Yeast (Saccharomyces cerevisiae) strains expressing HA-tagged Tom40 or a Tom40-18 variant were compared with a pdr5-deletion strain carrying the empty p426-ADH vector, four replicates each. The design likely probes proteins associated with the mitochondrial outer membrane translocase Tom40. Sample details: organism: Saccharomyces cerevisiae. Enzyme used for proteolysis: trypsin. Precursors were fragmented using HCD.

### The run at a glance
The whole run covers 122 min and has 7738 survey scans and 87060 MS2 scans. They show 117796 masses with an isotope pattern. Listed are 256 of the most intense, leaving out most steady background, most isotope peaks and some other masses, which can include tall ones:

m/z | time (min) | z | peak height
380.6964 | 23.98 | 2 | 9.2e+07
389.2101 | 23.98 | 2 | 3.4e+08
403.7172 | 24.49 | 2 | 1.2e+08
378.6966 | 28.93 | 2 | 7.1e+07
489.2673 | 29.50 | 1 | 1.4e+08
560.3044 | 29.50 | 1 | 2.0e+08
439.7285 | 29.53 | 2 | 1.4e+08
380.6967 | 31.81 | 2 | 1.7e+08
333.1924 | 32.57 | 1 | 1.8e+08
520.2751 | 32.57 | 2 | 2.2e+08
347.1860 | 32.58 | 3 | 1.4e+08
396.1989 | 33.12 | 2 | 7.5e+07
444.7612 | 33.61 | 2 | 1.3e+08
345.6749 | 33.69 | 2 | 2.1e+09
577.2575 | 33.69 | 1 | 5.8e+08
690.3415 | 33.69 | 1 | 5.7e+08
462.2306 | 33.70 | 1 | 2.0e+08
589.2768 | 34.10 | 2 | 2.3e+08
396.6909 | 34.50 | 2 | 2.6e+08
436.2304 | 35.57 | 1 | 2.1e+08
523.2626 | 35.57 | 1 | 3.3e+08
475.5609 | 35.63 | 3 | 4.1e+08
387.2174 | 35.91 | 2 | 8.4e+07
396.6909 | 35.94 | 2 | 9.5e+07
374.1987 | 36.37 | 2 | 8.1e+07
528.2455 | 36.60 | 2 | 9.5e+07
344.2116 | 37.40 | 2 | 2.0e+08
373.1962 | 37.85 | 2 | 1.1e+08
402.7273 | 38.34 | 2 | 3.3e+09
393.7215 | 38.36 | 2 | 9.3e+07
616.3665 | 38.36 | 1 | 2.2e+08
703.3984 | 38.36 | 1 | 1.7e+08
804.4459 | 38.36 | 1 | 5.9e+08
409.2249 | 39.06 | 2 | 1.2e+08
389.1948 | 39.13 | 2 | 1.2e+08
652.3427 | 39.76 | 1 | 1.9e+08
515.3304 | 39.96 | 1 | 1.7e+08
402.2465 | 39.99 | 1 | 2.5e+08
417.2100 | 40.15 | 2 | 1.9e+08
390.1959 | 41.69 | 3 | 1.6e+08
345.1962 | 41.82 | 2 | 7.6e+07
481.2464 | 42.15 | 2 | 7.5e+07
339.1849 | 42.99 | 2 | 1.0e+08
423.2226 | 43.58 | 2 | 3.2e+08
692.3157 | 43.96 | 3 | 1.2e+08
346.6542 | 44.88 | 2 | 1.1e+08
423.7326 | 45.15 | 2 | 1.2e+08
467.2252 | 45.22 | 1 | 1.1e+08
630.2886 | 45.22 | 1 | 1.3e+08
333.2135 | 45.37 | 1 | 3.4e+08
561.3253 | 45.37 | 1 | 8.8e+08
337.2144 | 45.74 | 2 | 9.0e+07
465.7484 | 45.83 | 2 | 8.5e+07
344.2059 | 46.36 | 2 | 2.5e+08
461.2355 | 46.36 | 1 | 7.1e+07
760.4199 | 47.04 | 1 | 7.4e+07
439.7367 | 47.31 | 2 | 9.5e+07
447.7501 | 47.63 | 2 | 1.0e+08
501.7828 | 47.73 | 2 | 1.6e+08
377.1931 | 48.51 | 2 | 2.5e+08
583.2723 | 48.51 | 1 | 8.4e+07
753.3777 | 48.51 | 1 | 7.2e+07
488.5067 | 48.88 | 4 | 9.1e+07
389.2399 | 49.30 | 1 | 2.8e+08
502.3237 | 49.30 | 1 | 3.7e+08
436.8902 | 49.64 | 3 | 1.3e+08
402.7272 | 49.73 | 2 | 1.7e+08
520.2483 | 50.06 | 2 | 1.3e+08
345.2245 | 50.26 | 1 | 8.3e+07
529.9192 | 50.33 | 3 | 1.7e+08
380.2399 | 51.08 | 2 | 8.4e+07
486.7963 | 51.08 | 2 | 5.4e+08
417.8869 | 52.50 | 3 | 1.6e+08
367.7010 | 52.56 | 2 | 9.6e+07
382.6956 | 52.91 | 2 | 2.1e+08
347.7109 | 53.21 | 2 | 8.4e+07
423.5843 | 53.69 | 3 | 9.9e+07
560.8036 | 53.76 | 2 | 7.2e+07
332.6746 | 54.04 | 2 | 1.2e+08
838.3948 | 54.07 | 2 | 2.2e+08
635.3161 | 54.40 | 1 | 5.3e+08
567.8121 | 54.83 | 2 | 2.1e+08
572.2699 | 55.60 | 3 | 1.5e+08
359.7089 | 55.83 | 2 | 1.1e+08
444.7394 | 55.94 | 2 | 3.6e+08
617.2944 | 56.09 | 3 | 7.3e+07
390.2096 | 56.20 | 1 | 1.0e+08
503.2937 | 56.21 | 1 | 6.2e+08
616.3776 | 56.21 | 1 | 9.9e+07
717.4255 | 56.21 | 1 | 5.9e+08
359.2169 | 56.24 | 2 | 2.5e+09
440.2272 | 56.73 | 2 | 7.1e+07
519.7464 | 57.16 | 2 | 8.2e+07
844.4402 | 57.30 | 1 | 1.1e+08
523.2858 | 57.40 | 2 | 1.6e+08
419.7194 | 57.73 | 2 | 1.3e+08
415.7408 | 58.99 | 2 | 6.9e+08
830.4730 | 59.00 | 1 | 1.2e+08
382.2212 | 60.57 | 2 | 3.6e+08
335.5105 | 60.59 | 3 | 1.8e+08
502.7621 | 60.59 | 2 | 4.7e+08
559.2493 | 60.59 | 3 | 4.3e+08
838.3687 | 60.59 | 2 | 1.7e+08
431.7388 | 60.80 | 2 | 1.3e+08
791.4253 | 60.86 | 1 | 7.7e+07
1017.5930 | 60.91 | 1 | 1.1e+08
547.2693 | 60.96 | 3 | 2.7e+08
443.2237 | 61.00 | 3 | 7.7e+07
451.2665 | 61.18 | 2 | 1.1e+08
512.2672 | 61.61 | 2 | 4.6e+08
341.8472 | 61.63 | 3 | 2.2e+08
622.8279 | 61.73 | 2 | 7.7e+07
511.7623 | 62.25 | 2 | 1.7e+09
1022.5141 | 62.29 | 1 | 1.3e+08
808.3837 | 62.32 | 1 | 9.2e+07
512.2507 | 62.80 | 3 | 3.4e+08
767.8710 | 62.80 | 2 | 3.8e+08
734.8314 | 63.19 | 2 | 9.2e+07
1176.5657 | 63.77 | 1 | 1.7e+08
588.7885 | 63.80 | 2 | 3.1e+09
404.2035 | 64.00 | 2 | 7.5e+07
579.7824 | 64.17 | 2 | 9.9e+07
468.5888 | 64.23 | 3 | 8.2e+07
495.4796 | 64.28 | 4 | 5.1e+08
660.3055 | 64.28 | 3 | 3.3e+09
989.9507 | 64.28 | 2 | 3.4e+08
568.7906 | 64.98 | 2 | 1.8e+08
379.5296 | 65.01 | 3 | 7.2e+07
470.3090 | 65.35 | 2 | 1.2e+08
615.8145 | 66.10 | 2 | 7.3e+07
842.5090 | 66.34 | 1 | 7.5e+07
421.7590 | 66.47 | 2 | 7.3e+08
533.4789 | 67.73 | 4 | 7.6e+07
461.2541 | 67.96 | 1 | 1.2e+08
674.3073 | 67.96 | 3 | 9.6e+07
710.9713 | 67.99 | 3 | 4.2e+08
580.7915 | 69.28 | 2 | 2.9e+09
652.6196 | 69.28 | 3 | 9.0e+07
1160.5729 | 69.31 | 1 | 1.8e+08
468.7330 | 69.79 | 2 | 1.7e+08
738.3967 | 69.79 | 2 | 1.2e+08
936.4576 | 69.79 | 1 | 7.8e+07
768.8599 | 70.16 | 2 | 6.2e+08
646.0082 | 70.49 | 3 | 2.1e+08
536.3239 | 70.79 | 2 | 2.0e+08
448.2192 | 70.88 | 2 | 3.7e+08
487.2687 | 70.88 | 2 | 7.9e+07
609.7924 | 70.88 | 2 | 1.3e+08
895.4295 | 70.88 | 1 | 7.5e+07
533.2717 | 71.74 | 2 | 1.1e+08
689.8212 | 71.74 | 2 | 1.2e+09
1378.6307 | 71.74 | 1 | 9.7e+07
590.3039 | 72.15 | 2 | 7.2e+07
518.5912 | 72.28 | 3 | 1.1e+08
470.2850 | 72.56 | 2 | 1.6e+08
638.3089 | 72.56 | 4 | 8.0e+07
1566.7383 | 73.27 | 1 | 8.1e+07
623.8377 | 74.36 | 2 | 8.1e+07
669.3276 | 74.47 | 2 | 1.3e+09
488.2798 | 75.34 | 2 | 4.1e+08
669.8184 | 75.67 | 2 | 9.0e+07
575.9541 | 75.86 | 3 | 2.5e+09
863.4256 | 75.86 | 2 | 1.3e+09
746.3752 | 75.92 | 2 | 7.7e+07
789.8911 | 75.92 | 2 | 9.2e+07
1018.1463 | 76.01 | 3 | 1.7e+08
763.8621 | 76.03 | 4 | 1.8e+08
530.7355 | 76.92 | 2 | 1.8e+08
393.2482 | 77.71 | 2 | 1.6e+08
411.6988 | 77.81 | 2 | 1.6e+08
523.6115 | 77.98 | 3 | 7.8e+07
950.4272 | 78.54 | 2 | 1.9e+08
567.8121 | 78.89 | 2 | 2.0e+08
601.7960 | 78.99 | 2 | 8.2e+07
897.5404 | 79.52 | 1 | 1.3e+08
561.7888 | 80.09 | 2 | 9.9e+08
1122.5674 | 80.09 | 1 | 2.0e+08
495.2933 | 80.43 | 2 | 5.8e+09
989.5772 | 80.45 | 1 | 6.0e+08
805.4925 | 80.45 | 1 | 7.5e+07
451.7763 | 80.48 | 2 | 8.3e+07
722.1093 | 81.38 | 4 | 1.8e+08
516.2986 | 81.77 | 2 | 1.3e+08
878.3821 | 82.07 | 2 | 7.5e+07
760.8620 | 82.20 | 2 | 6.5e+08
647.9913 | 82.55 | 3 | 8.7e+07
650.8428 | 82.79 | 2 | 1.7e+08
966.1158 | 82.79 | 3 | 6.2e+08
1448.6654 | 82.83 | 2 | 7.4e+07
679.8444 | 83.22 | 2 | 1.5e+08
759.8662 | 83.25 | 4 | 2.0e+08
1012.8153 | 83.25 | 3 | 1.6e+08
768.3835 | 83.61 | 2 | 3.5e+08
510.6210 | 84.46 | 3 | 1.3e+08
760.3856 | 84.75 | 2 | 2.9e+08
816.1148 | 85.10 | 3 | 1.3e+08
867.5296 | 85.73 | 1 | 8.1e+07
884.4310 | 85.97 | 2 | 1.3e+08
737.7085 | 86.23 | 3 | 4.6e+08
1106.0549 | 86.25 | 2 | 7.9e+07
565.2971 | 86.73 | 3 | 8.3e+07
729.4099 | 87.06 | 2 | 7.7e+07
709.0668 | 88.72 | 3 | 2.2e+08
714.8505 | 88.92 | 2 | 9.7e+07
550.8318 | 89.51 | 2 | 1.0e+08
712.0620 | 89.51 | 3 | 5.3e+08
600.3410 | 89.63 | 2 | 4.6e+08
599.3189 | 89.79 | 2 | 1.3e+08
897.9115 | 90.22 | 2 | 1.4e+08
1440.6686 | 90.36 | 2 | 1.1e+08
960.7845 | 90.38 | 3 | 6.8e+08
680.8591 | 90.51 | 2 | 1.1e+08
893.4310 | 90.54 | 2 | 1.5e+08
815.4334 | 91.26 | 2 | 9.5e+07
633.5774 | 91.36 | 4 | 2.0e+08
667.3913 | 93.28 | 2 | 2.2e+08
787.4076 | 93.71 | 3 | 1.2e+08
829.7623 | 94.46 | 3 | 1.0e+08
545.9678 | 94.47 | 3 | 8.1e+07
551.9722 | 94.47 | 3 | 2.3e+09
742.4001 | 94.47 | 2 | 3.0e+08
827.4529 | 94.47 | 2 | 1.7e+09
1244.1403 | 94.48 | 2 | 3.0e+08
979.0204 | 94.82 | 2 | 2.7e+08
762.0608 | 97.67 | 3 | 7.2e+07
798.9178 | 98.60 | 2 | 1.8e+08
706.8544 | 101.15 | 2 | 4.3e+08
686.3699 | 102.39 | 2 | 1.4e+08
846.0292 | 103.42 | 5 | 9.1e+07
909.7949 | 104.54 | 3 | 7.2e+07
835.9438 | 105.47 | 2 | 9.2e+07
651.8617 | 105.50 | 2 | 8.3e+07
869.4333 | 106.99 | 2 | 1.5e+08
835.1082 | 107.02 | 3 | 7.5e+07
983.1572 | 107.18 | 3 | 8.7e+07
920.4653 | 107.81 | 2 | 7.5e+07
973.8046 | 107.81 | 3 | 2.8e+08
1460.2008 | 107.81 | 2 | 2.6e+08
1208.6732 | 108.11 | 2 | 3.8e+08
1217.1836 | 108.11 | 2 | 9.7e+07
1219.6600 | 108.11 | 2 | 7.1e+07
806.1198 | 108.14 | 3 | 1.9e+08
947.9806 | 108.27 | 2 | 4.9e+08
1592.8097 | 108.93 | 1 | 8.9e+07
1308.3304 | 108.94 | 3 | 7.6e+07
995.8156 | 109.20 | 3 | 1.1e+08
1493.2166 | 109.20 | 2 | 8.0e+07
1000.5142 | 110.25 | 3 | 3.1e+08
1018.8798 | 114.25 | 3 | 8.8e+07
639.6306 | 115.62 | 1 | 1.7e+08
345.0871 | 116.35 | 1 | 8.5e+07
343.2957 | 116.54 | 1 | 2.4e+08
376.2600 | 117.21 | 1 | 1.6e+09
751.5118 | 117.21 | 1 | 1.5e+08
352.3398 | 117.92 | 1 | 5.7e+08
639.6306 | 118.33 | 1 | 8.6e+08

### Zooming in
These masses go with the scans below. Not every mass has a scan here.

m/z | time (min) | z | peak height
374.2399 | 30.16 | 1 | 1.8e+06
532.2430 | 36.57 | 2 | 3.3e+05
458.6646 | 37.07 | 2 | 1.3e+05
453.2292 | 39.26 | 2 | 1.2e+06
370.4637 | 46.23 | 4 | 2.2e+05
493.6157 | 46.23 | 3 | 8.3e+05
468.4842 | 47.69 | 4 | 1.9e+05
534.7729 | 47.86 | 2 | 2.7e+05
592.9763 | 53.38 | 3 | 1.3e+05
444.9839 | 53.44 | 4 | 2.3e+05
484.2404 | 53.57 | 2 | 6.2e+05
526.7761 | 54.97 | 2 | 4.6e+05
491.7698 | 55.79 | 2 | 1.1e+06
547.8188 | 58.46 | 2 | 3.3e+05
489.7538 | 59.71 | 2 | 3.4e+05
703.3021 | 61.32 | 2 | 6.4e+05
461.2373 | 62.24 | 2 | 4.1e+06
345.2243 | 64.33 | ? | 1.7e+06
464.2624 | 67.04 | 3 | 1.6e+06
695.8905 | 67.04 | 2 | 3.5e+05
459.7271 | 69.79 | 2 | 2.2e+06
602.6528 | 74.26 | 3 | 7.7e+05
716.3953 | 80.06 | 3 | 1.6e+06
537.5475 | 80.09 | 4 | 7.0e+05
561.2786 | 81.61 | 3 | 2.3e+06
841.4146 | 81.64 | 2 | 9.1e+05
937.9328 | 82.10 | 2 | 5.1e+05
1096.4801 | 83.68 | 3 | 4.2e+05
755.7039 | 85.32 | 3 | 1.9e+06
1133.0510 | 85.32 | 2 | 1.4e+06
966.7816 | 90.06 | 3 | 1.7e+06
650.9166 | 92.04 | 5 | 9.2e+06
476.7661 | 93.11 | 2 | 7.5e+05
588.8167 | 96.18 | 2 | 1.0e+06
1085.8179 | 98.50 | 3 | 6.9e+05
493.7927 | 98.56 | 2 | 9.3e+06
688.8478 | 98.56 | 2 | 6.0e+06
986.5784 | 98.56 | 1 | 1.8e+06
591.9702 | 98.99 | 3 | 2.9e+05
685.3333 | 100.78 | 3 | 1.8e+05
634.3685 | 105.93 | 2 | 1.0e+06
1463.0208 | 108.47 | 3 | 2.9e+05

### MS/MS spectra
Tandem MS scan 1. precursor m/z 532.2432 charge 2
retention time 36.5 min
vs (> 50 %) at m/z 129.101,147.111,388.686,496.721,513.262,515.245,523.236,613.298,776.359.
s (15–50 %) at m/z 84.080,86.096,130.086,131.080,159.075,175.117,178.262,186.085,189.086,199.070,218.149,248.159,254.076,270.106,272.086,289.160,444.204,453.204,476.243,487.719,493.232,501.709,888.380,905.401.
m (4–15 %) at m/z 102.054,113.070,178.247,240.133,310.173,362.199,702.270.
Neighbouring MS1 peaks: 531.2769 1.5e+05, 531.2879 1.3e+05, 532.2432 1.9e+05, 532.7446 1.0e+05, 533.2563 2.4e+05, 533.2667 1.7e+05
Ion assignments: 147.111 [y1], 248.159 [y2], 362.199 [y3], 476.243 [y4], 613.298 [y5], 776.359 [y6], 388.686 [y6 2+], 905.401 [y7], 453.204 [y7 2+], 496.721 [y8 2+], 159.075 [b2], 702.270 [b6], 129.101 [y1-H2O], 130.086 [y1-NH3], 888.380 [y7-NH3], 444.204 [y7-H2O 2+], 487.719 [y8-H2O 2+], 270.106 [b3-H2O], 131.080 [a2], 523.236 [prec-H2O 2+], 84.080 [immonium K-NH3], 102.054 [immonium E]
Best match: ASEYHNNTK
Probability correct: 99%

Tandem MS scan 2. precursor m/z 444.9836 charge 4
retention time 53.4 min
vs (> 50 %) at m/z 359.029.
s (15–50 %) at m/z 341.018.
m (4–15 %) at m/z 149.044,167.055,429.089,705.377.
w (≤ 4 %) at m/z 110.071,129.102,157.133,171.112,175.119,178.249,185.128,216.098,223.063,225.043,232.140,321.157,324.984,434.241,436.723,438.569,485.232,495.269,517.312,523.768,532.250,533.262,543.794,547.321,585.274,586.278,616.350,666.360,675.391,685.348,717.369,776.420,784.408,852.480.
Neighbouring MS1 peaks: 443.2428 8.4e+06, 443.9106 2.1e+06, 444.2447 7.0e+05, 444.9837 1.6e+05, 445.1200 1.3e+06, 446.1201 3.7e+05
Ion assignments: 175.119 [y1], 616.350 [y5], 852.480 [y7], 495.269 [y8 2+], 543.794 [y9 2+], 110.071 [immonium H]
Best match: GTAAFKDPHHVEIAQR
Probability correct: 90%

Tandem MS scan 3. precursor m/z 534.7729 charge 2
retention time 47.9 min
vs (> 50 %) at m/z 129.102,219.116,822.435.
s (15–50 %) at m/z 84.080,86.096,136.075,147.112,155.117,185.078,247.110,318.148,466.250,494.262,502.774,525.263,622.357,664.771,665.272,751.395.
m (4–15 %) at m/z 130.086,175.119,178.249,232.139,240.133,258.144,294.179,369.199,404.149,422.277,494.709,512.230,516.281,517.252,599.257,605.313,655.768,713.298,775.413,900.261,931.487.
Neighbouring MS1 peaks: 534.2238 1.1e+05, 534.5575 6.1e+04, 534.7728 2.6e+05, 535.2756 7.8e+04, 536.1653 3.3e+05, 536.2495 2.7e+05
Ion assignments: 147.112 [y1], 294.179 [y2], 422.277 [y3], 622.357 [y5], 751.395 [y6], 822.435 [y7], 247.110 [b2], 318.148 [b3], 129.102 [y1-H2O], 130.086 [y1-NH3], 219.116 [a2], 502.774 [prec-CH4SO 2+], 240.133 [int. EK-H2O], 258.144 [int. EK], 84.080 [immonium K-NH3]
Best match: M(ox)VAEAEKFK
Probability correct: 99%

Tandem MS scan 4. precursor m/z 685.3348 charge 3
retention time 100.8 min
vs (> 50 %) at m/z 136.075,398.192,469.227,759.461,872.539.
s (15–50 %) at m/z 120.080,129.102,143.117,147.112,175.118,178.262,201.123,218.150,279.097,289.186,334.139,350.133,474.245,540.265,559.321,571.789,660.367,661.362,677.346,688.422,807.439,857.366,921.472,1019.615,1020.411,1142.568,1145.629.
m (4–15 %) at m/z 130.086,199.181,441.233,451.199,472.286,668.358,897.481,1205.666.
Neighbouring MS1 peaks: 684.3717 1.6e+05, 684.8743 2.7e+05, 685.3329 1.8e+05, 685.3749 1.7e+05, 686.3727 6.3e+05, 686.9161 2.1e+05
Ion assignments: 175.118 [y1], 472.286 [y4], 559.321 [y5], 660.367 [y6], 807.439 [y7], 921.472 [y8], 857.366 [b7], 1020.411 [b8], 120.080 [immonium F], 136.075 [immonium Y]
Best match: SDKYSEFYINFTSSLPR
Probability correct: 99%

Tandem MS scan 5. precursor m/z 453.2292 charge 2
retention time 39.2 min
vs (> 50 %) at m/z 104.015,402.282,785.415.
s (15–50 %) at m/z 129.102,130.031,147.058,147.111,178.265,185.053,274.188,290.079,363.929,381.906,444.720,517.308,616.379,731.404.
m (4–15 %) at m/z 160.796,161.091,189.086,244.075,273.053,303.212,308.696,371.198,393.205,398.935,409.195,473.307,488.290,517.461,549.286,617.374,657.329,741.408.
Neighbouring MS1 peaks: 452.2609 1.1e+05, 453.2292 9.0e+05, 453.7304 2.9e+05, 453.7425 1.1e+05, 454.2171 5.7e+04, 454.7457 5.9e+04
Ion assignments: 147.111 [y1], 303.212 [y2], 402.282 [y3], 517.308 [y4], 616.379 [y5], 308.696 [y5 2+], 731.404 [y6], 290.079 [b2], 129.102 [y1-H2O], 147.058 [a1], 444.720 [prec-NH3 2+]
Best match: C[+71.0371]DVDVRK
Probability correct: 90%

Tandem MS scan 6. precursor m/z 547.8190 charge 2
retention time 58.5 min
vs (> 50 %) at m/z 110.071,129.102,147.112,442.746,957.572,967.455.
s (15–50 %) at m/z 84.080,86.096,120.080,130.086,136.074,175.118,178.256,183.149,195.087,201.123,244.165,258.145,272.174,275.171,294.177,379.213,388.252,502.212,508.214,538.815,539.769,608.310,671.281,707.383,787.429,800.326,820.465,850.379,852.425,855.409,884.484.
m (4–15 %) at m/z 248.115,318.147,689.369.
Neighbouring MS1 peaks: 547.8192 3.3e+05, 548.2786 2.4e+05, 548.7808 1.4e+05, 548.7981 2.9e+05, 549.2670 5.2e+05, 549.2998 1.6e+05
Ion assignments: 147.112 [y1], 275.171 [y2], 388.252 [y3], 957.572 [y9], 195.087 [b2], 379.213 [b4], 608.310 [b6], 707.383 [b7], 820.465 [b8], 129.102 [y1-H2O], 130.086 [y1-NH3], 258.145 [y2-NH3], 248.115 [b3-H2O], 689.369 [b7-H2O], 538.815 [prec-H2O 2+], 201.123 [int. TV], 84.080 [immonium K-NH3], 86.096 [immonium L/I], 110.071 [immonium H]
Best match: HGAIQTVLQK
Probability correct: 99%

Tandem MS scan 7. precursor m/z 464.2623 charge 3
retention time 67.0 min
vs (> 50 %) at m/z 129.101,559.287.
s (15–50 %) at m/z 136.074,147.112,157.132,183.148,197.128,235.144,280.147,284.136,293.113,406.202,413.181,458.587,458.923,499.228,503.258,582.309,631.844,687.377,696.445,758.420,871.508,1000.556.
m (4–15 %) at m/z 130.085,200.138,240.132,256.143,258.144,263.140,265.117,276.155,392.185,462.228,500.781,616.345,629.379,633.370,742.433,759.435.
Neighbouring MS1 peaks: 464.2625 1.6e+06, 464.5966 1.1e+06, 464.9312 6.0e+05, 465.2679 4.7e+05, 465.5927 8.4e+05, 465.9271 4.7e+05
Ion assignments: 147.112 [y1], 276.155 [y2], 462.228 [y3], 559.287 [y4], 280.147 [y4 2+], 687.377 [y5], 758.420 [y6], 871.508 [y7], 1000.556 [y8], 500.781 [y8 2+], 582.309 [y9 2+], 631.844 [y10 2+], 633.370 [b5], 129.101 [y1-H2O], 130.085 [y1-NH3], 258.144 [y2-H2O], 503.258 [b4-NH3], 616.345 [b5-NH3], 458.587 [prec-NH3 3+], 200.138 [int. AK], 235.144 [int. VY-CO], 263.140 [int. VY], 265.117 [int. YE-CO], 293.113 [int. YE], 392.185 [int. VYE], 413.181 [int. PWE], 136.074 [immonium Y], 458.923 [prec-NH3 3+ 13C]
Best match: KVYELAKPWEK
Probability correct: 99%

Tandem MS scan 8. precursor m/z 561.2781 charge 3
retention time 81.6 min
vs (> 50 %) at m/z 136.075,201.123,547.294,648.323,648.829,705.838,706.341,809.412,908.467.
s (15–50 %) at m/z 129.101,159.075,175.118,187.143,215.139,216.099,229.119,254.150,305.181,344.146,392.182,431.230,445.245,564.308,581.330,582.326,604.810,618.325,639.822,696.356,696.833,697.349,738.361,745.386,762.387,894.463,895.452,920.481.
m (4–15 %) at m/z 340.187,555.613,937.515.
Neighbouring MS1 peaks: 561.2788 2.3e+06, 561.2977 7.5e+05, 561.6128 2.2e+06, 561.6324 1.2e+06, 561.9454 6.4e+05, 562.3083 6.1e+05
Ion assignments: 175.118 [y1], 564.308 [y4], 738.361 [y5], 809.412 [y6], 908.467 [y7], 547.294 [y9 2+], 604.810 [y10 2+], 648.323 [y11 2+], 705.838 [y12 2+], 762.387 [y13 2+], 159.075 [b2], 639.822 [y11-NH3 2+], 696.833 [y12-H2O 2+], 254.150 [b3-H2O], 555.613 [prec-NH3 3+], 187.143 [int. TL-CO], 201.123 [int. LD-CO], 215.139 [int. TL], 229.119 [int. LD], 648.829 [y11 2+ 13C], 706.341 [y12 2+ 13C]
Best match: GTLDSN[+0.9840]GKVAC[+71.0371]FLER
Probability correct: 90%

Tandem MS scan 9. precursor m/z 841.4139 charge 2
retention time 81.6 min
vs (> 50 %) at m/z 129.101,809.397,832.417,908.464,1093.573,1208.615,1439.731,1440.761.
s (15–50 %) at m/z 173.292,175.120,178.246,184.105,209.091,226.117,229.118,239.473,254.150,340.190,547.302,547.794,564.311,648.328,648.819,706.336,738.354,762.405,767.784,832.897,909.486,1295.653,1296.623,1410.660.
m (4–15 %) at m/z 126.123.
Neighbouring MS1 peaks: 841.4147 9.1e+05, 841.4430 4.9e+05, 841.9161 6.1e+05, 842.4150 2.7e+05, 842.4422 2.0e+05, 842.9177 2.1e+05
Same neutral mass as scan 8, at another charge and at about the same time. Shared peaks include scan 8's y1, y4, y5, y6, y7, y9 2+ and y11 2+.
Ion assignments: 175.120 [y1], 564.311 [y4], 738.354 [y5], 809.397 [y6], 908.464 [y7], 1093.573 [y9], 547.302 [y9 2+], 1208.615 [y10], 1295.653 [y11], 648.328 [y11 2+], 1410.660 [y12], 254.150 [b3-H2O], 832.417 [prec-H2O 2+], 832.897 [prec-NH3 2+], 229.118 [int. LD]
Best match: GTLDSN[+0.9840]GKVAC[+71.0371]FLER
Probability correct: 90%

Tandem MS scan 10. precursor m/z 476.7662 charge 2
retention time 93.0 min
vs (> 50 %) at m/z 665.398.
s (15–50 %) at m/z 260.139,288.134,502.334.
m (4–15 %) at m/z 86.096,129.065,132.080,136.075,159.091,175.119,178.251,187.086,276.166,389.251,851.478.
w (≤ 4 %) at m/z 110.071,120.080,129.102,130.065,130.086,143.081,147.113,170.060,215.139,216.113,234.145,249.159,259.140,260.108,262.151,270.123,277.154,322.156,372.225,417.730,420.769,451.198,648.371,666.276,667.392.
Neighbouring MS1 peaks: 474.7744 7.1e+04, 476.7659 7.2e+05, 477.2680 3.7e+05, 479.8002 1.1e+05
Ion assignments: 175.119 [y1], 276.166 [y2], 389.251 [y3], 502.334 [y4], 665.398 [y5], 851.478 [y6], 288.134 [b2], 451.198 [b3], 259.140 [y2-NH3], 372.225 [y3-NH3], 648.371 [y5-NH3], 417.730 [y6-NH3 2+], 270.123 [b2-H2O], 260.139 [a2], 215.139 [int. LT], 249.159 [int. YL-CO], 277.154 [int. YL], 86.096 [immonium L/I], 136.075 [immonium Y], 159.091 [immonium W]
Best match: TWYLLTR
Probability correct: 99%

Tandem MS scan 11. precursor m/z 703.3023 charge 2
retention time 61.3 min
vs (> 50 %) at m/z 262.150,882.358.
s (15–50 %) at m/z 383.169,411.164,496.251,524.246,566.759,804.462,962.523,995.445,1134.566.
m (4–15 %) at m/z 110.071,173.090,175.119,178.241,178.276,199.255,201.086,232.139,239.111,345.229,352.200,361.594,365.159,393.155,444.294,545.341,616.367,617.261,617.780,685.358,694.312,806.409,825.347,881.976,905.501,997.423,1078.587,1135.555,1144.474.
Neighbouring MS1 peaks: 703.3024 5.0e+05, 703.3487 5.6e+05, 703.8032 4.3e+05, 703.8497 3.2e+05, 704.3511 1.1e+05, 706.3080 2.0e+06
Ion assignments: 175.119 [y1], 262.150 [y2], 825.347 [y7], 995.445 [y9], 566.759 [y10 2+], 411.164 [b4], 524.246 [b5], 882.358 [b9], 1144.474 [b11], 393.155 [b4-H2O], 383.169 [a4], 496.251 [a5], 352.200 [int. THL], 110.071 [immonium H]
Best match: GDTHLGGEDFDSR
Probability correct: 99%

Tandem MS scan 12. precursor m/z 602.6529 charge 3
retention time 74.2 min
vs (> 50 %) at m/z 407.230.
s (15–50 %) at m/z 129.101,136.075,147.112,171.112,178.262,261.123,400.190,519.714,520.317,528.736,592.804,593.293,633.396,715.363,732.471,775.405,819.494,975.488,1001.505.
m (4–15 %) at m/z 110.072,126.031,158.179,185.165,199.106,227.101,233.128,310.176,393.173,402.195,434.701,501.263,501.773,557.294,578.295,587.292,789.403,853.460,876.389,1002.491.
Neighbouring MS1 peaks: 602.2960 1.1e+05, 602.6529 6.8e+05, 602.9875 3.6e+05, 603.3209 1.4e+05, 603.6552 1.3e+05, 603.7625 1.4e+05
Ion assignments: 147.112 [y1], 310.176 [y2], 407.230 [y3], 520.317 [y4], 633.396 [y5], 732.471 [y6], 819.494 [y7], 199.106 [b2], 400.190 [b7 2+], 129.101 [y1-H2O], 434.701 [b8-H2O 2+], 528.736 [b10-H2O 2+], 171.112 [a2], 233.128 [int. PY-CO], 261.123 [int. PY], 110.072 [immonium H], 136.075 [immonium Y]
Best match: TPYVHSNSTSVILPYK
Probability correct: 99%

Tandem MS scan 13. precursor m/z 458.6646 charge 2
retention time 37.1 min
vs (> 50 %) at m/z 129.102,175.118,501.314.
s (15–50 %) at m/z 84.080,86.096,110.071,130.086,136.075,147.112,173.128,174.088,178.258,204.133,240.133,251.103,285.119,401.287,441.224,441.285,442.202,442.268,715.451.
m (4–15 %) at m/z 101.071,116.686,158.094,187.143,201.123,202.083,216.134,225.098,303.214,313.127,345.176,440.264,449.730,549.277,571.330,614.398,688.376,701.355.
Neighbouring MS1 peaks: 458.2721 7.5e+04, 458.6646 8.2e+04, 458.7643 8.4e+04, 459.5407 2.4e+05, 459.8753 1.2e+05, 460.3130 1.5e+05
Ion assignments: none
Best match: unknown

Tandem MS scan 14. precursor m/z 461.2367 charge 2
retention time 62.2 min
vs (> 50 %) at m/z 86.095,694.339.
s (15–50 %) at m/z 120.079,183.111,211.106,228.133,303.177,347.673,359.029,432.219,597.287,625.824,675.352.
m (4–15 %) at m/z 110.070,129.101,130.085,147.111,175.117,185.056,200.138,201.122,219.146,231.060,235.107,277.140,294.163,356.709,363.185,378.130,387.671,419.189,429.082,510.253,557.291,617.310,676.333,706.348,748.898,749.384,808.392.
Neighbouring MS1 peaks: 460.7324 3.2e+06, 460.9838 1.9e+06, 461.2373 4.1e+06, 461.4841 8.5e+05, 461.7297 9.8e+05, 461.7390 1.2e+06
Ion assignments: 147.111 [y1], 363.185 [y3], 510.253 [y4], 597.287 [y5], 694.339 [y6], 347.673 [y6 2+], 808.392 [y7], 228.133 [b2], 129.101 [y1-H2O], 130.085 [y1-NH3], 676.333 [y6-H2O], 211.106 [b2-NH3], 200.138 [a2], 235.107 [int. SF], 419.189 [int. PSFS], 86.095 [immonium L/I], 120.079 [immonium F]
Best match: LNPSFSEK
Probability correct: 99%

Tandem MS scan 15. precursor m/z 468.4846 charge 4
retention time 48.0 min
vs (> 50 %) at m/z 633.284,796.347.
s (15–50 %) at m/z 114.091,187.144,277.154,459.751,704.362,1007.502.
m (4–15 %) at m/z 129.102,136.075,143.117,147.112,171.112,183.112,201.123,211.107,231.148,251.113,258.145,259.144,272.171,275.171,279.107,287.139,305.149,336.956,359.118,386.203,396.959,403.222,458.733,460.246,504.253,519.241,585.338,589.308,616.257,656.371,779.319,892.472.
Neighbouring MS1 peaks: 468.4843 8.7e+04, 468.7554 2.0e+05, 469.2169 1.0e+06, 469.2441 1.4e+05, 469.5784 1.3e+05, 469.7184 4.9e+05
Ion assignments: 147.112 [y1], 403.222 [y6 2+], 305.149 [b5 2+], 129.102 [y1-H2O], 704.362 [b6-H2O]
Best match: HIQTELDNDVHEHRK
Probability correct: 60%

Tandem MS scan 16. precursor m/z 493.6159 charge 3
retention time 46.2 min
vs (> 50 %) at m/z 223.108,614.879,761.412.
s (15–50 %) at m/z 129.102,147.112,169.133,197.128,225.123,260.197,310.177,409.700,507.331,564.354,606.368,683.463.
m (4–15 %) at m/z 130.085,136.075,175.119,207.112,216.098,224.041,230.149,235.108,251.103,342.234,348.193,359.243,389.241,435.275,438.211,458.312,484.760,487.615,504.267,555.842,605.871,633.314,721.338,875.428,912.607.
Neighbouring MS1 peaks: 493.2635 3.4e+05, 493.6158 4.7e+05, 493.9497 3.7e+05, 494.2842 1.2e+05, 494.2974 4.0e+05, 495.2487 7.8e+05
Ion assignments: 175.119 [y1], 359.243 [y3], 458.312 [y4], 683.463 [y6], 342.234 [y6 2+], 912.607 [y8], 507.331 [y9 2+], 564.354 [y10 2+], 614.879 [y11 2+], 251.103 [b2], 555.842 [y10-NH3 2+], 605.871 [y11-H2O 2+], 606.368 [y11-NH3 2+], 875.428 [b8-H2O], 223.108 [a2], 487.615 [prec-H2O 3+], 216.098 [int. TN], 136.075 [immonium Y]
Best match: SYTNTTKPKVIAR
Probability correct: 99%

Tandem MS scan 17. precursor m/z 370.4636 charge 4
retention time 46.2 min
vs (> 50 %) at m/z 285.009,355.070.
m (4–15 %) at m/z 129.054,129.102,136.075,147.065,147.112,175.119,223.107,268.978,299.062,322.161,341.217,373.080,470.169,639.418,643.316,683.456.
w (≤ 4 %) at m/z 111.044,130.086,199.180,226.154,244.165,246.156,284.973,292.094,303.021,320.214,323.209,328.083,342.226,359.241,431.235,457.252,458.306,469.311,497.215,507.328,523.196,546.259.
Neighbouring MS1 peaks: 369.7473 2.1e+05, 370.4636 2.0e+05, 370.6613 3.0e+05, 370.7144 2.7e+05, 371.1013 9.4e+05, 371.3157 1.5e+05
Same neutral mass as scan 16, in a different charge state and at about the same time. Shared peaks include that scan's y1, y3, y4, y6 and y9 2+.
Ion assignments: 175.119 [y1], 246.156 [y2], 359.241 [y3], 458.306 [y4], 683.456 [y6], 507.328 [y9 2+], 223.107 [a2], 136.075 [immonium Y]
Best match: SYTNTTKPKVIAR
Probability correct: 99%

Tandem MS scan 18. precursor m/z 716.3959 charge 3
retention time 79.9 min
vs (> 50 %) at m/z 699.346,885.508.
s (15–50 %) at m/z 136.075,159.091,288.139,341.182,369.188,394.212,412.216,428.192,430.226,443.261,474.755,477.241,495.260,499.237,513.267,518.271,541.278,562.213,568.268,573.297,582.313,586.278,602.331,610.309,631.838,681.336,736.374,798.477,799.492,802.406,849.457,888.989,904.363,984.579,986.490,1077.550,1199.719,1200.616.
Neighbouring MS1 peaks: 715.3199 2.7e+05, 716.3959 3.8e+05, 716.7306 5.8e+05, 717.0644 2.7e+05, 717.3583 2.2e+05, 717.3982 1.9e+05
Ion assignments: 798.477 [y7], 885.508 [y8], 443.261 [y8 2+], 984.579 [y9], 474.755 [b8 2+], 518.271 [b9 2+], 582.313 [b10 2+], 631.838 [b11 2+], 573.297 [b10-H2O 2+]
Best match: FSHVQHLVSQVSGVLRPEK
Probability correct: 90%

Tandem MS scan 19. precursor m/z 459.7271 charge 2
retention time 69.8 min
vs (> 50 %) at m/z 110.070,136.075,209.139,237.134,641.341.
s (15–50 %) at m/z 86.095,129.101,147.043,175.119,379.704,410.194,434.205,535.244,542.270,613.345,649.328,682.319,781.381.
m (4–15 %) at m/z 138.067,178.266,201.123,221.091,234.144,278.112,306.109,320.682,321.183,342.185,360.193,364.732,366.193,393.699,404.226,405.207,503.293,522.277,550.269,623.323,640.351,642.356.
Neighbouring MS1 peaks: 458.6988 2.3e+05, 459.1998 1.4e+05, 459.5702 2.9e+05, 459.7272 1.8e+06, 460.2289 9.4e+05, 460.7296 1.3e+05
Ion assignments: none
Best match: no reliable match

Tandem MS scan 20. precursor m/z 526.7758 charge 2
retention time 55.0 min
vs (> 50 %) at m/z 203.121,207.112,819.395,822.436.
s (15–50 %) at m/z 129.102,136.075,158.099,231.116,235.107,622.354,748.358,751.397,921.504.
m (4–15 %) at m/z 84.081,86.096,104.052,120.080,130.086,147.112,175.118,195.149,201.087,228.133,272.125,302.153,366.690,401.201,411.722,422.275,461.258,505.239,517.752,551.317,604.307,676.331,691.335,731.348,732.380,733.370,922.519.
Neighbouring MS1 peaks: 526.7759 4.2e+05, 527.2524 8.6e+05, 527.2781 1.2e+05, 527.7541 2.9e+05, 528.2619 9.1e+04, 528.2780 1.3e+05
Compared with scan 3, the neutral mass is about 15.99 Da lighter. Recurring here: that scan's y1, y3, y5, y6 and y7. Moved by the same mass: scan 3's b2 to 231.116, b3 to 302.153.
Ion assignments: 147.112 [y1], 422.275 [y3], 551.317 [y4], 622.354 [y5], 751.397 [y6], 822.436 [y7], 411.722 [y7 2+], 921.504 [y8], 461.258 [y8 2+], 231.116 [b2], 302.153 [b3], 129.102 [y1-H2O], 130.086 [y1-NH3], 203.121 [a2], 201.087 [int. AE], 272.125 [int. AEA], 84.081 [immonium K-NH3], 104.052 [immonium M], 120.080 [immonium F]
Best match: MVAEAEKFK
Probability correct: 99%

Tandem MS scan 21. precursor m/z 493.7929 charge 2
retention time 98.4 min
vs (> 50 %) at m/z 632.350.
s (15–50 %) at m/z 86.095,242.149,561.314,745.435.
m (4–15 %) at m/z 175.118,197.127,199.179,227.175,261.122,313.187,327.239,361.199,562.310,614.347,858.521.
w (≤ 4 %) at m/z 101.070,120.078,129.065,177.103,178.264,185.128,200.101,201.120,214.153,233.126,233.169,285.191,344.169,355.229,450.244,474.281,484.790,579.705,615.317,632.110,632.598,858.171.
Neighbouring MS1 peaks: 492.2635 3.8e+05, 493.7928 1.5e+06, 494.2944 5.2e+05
Ion assignments: 175.118 [y1], 361.199 [y2], 474.281 [y3], 561.314 [y4], 632.350 [y5], 745.435 [y6], 858.521 [y7], 129.065 [b2], 242.149 [b3], 355.229 [b4], 344.169 [y2-NH3], 614.347 [y5-H2O], 615.317 [y5-NH3], 101.070 [a2], 214.153 [a3], 327.239 [a4], 484.790 [prec-H2O 2+], 185.128 [int. AL], 199.179 [int. LI-CO], 227.175 [int. LI], 86.095 [immonium L/I]
Best match: GALIASLWR
Probability correct: 99%

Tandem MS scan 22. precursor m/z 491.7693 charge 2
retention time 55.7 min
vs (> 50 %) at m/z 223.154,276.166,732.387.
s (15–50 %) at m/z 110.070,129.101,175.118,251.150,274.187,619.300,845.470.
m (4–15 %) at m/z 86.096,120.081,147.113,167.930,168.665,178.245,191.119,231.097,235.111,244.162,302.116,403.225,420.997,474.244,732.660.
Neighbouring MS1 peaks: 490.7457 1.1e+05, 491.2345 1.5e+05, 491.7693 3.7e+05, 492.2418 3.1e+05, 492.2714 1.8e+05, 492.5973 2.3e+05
Ion assignments: 175.118 [y1], 274.187 [y2], 403.225 [y3], 619.300 [y5], 732.387 [y6], 845.470 [y7], 251.150 [b2], 223.154 [a2], 86.096 [immonium L/I], 110.070 [immonium H]
Best match: HILTDEVR
Probability correct: 99%

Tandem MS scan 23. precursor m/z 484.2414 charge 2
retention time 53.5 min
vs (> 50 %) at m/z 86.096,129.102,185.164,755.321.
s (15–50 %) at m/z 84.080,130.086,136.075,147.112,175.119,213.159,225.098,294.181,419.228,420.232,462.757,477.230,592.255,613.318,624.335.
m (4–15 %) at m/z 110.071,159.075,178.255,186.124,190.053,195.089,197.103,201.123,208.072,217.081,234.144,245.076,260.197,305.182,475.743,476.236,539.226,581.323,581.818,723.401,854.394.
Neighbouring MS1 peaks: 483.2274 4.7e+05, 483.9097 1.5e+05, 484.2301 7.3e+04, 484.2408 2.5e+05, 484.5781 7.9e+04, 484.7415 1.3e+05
Ion assignments: 147.112 [y1], 234.144 [y2], 305.182 [y3], 477.230 [y5], 592.255 [y6], 755.321 [y7], 854.394 [y8], 213.159 [b2], 129.102 [y1-H2O], 130.086 [y1-NH3], 185.164 [a2], 159.075 [int. AS], 84.080 [immonium K-NH3], 86.096 [immonium L/I], 136.075 [immonium Y]
Best match: LVYDGDASK
Probability correct: 99%

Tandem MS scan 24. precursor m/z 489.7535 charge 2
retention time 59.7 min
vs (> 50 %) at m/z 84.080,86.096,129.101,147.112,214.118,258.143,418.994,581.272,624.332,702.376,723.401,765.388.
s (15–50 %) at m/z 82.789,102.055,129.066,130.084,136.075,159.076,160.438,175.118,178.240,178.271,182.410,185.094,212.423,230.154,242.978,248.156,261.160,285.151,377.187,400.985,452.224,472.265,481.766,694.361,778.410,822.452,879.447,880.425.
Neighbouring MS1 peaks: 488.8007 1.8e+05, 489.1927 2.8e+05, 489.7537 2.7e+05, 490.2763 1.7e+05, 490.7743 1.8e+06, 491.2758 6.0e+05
Ion assignments: 175.118 [y1], 452.224 [y3], 581.272 [y4], 694.361 [y5], 765.388 [y6], 879.447 [y7], 214.118 [b2], 285.151 [b3], 86.096 [immonium L/I], 102.055 [immonium E], 136.075 [immonium Y]
Best match: VNALEYNR
Probability correct: 99%

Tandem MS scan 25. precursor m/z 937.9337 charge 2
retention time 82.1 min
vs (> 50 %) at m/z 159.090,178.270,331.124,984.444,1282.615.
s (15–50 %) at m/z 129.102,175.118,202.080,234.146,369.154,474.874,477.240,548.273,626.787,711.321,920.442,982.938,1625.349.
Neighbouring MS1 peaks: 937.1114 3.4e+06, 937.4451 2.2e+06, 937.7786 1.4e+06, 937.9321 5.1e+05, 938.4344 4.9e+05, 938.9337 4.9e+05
Ion assignments: 234.146 [y2], 548.273 [y5], 711.321 [y6], 984.444 [y8], 1282.615 [y11], 202.080 [b2], 331.124 [b3], 129.102 [y1-H2O]
Best match: SNEYVANIC[+71.0371]VYADQSK
Probability correct: 90%

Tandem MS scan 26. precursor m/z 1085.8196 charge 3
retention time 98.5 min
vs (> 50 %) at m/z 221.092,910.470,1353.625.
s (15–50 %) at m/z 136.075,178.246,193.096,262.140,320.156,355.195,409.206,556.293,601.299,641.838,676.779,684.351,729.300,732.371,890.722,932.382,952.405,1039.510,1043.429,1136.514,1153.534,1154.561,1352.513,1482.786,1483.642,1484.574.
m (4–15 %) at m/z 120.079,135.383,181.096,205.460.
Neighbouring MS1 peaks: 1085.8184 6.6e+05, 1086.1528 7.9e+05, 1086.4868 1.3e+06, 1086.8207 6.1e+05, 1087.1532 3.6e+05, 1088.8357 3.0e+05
Ion assignments: 262.140 [y2], 409.206 [y3], 910.470 [y7], 1039.510 [y8], 1153.534 [y9], 221.092 [b2], 320.156 [b3], 932.382 [b8], 676.779 [b11 2+], 1136.514 [y9-NH3], 732.371 [y12-H2O 2+], 1043.429 [b17-NH3 2+], 193.096 [a2], 355.195 [int. PEK], 120.079 [immonium F], 136.075 [immonium Y]
Best match: GYVTDMQHYQEMYQQSINEPEKFFDK
Probability correct: 90%

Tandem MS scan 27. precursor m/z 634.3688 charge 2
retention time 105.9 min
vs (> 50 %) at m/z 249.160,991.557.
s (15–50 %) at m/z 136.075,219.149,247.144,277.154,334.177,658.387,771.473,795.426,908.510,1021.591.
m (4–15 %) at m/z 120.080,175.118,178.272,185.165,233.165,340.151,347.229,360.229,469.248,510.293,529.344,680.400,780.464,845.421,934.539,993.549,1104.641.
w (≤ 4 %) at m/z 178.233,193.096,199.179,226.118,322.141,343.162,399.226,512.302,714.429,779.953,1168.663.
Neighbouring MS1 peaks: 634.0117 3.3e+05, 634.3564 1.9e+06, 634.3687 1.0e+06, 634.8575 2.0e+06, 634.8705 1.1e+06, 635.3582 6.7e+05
Ion assignments: 347.229 [y3], 510.293 [y4], 680.400 [y6], 795.426 [y7], 908.510 [y8], 1021.591 [y9], 1168.663 [y10], 247.144 [b2], 360.229 [b3], 219.149 [a2], 399.226 [int. LLDG], 120.080 [immonium F], 136.075 [immonium Y]
Best match: VFLLDGIYSLK
Probability correct: 99%
Further peaks fit a co-eluting peptide: YLGYLEQLLR, charge 2, m/z 634.36; its peaks: 175.118 [y1], 277.154 [b2], 334.177 [b3], 529.344 [y4], 658.387 [y5], 771.473 [y6], 934.539 [y7], 991.557 [y8], 1104.641 [y9]

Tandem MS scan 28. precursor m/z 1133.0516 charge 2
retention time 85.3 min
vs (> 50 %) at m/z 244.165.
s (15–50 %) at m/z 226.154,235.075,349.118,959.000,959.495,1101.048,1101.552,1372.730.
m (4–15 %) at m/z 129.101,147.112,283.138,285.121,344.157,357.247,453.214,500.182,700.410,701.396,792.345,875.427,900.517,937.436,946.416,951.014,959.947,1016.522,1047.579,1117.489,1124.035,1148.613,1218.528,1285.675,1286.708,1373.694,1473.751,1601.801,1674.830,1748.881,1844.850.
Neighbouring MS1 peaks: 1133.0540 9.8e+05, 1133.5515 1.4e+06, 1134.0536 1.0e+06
Ion assignments: 147.112 [y1], 244.165 [y2], 357.247 [y3], 700.410 [y7], 900.517 [y9], 1047.579 [y10], 1148.613 [y11], 1285.675 [y12], 1372.730 [y13], 1473.751 [y14], 1601.801 [y15], 1748.881 [y16], 959.000 [y18 2+], 235.075 [b2], 349.118 [b3], 792.345 [b7], 1117.489 [b10], 1218.528 [b11], 129.101 [y1-H2O], 226.154 [y2-H2O], 285.121 [b3-CH4SO], 500.182 [b5-NH3], 1844.850 [b18-CH4SO], 946.416 [b18-NH3 2+], 1101.048 [prec-CH4SO 2+], 1124.035 [prec-H2O 2+], 283.138 [int. NPA], 344.157 [int. GSQA], 959.495 [y18 2+ 13C], 1101.552 [prec-CH4SO 2+ 13C]
Best match: SM(ox)NPAFQTSHTFSIGSQALPK
Probability correct: 99%

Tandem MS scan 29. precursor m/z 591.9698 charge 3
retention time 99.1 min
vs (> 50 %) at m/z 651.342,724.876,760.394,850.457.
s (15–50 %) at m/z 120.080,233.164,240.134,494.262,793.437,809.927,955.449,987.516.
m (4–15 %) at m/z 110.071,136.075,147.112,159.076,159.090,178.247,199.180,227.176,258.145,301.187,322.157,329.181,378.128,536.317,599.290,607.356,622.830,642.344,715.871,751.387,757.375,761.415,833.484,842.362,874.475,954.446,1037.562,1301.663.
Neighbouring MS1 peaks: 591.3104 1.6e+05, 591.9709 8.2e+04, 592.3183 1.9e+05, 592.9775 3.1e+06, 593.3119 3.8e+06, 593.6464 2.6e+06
Ion assignments: 147.112 [y1], 761.415 [y6], 874.475 [y7], 1037.562 [y8], 757.375 [y12 2+], 258.145 [y2-H2O], 233.164 [a2], 120.080 [immonium F], 136.075 [immonium Y]
Best match: FLFDDVYLDKEIEK
Probability correct: 90%

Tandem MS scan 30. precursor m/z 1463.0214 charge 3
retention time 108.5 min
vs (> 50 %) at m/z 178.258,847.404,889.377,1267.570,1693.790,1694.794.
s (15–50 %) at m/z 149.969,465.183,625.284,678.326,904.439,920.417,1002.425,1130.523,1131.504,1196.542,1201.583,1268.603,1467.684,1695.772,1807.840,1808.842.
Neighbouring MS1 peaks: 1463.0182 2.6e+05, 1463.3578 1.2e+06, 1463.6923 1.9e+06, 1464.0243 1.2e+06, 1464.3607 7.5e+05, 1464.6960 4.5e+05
Ion assignments: 625.284 [y5], 889.377 [y7], 1130.523 [y9], 1267.570 [y10], 1467.684 [y12], 1693.790 [y14], 847.404 [y14 2+], 1807.840 [y15], 904.439 [y15 2+], 678.326 [b6], 920.417 [b8], 1694.794 [y14 13C], 1808.842 [y15 13C]
Best match: DPQSHLNQFQDTTIYWDYLTLNPESIHQITYMFGDR
Probability correct: 90%

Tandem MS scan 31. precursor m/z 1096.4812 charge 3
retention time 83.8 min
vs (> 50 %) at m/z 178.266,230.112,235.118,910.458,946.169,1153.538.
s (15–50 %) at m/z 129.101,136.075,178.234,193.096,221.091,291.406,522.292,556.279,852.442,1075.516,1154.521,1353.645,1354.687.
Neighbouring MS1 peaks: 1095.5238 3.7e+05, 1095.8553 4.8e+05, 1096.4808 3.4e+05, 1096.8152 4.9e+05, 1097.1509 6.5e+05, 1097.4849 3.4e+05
Against scan 26, this peptide measures about 31.98 Da heavier. Shared peaks include that scan's b2, y7 and y9.
Ion assignments: 556.279 [y4], 910.458 [y7], 1153.538 [y9], 1353.645 [y11], 221.091 [b2], 129.101 [y1-H2O], 193.096 [a2], 136.075 [immonium Y]
Best match: GYVTDM(ox)QHYQEM(ox)YQQSINEPEKFFDK
Probability correct: 60%

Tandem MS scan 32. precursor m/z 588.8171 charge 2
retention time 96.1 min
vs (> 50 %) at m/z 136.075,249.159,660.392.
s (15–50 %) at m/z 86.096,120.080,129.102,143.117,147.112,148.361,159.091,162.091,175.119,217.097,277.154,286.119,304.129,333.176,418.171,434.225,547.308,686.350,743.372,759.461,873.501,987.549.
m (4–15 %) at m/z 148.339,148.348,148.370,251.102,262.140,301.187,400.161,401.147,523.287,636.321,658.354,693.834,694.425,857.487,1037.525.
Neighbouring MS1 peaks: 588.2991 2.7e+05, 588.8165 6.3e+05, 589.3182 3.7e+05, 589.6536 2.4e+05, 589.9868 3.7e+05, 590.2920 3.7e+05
Ion assignments: 147.112 [y1], 262.140 [y2], 333.176 [y3], 434.225 [y4], 547.308 [y5], 660.392 [y6], 759.461 [y7], 873.501 [y8], 987.549 [y9], 304.129 [b2], 418.171 [b3], 129.102 [y1-H2O], 286.119 [b2-H2O], 400.161 [b3-H2O], 401.147 [b3-NH3], 162.091 [a1], 86.096 [immonium L/I], 120.080 [immonium F]
Best match: (ac)-FNNVLLTADK
Probability correct: 60%

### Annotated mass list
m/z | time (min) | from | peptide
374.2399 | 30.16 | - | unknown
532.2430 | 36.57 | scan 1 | ASEYHNNTK
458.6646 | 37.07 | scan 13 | unknown
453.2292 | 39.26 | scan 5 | C[+71.0371]DVDVRK
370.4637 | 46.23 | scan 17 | SYTNTTKPKVIAR
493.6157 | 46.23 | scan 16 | SYTNTTKPKVIAR
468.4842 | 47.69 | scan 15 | HIQTELDNDVHEHRK (uncertain)
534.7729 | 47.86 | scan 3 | M(ox)VAEAEKFK
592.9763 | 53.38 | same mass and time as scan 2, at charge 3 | GTAAFKDPHHVEIAQR
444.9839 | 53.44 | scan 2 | GTAAFKDPHHVEIAQR
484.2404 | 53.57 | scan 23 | LVYDGDASK
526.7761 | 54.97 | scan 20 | MVAEAEKFK
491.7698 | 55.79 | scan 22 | HILTDEVR
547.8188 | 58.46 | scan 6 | HGAIQTVLQK
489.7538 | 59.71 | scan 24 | VNALEYNR
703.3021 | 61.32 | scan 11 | GDTHLGGEDFDSR
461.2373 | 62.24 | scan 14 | LNPSFSEK
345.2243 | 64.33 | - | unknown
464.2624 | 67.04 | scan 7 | KVYELAKPWEK
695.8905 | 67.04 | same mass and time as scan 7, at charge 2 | KVYELAKPWEK
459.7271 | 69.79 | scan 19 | unknown
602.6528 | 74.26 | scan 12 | TPYVHSNSTSVILPYK
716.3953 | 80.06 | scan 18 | FSHVQHLVSQVSGVLRPEK
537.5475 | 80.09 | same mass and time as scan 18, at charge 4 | FSHVQHLVSQVSGVLRPEK
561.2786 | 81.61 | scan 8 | GTLDSN[+0.9840]GKVAC[+71.0371]FLER
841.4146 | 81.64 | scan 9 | GTLDSN[+0.9840]GKVAC[+71.0371]FLER
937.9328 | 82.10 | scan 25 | SNEYVANIC[+71.0371]VYADQSK
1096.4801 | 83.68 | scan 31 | GYVTDM(ox)QHYQEM(ox)YQQSINEPEKFFDK (uncertain)
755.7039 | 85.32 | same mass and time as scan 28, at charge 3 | SM(ox)NPAFQTSHTFSIGSQALPK
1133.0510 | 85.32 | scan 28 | SM(ox)NPAFQTSHTFSIGSQALPK
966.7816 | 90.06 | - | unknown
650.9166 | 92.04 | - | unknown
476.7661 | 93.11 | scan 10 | TWYLLTR
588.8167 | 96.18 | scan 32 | (ac)-FNNVLLTADK (uncertain)
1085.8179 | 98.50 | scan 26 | GYVTDMQHYQEMYQQSINEPEKFFDK
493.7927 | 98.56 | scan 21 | GALIASLWR
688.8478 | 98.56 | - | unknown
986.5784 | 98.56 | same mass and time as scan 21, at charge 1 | GALIASLWR
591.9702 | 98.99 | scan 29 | FLFDDVYLDKEIEK
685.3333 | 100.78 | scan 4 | SDKYSEFYINFTSSLPR
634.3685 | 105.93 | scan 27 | VFLLDGIYSLK
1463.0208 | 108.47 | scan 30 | DPQSHLNQFQDTTIYWDYLTLNPESIHQITYMFGDR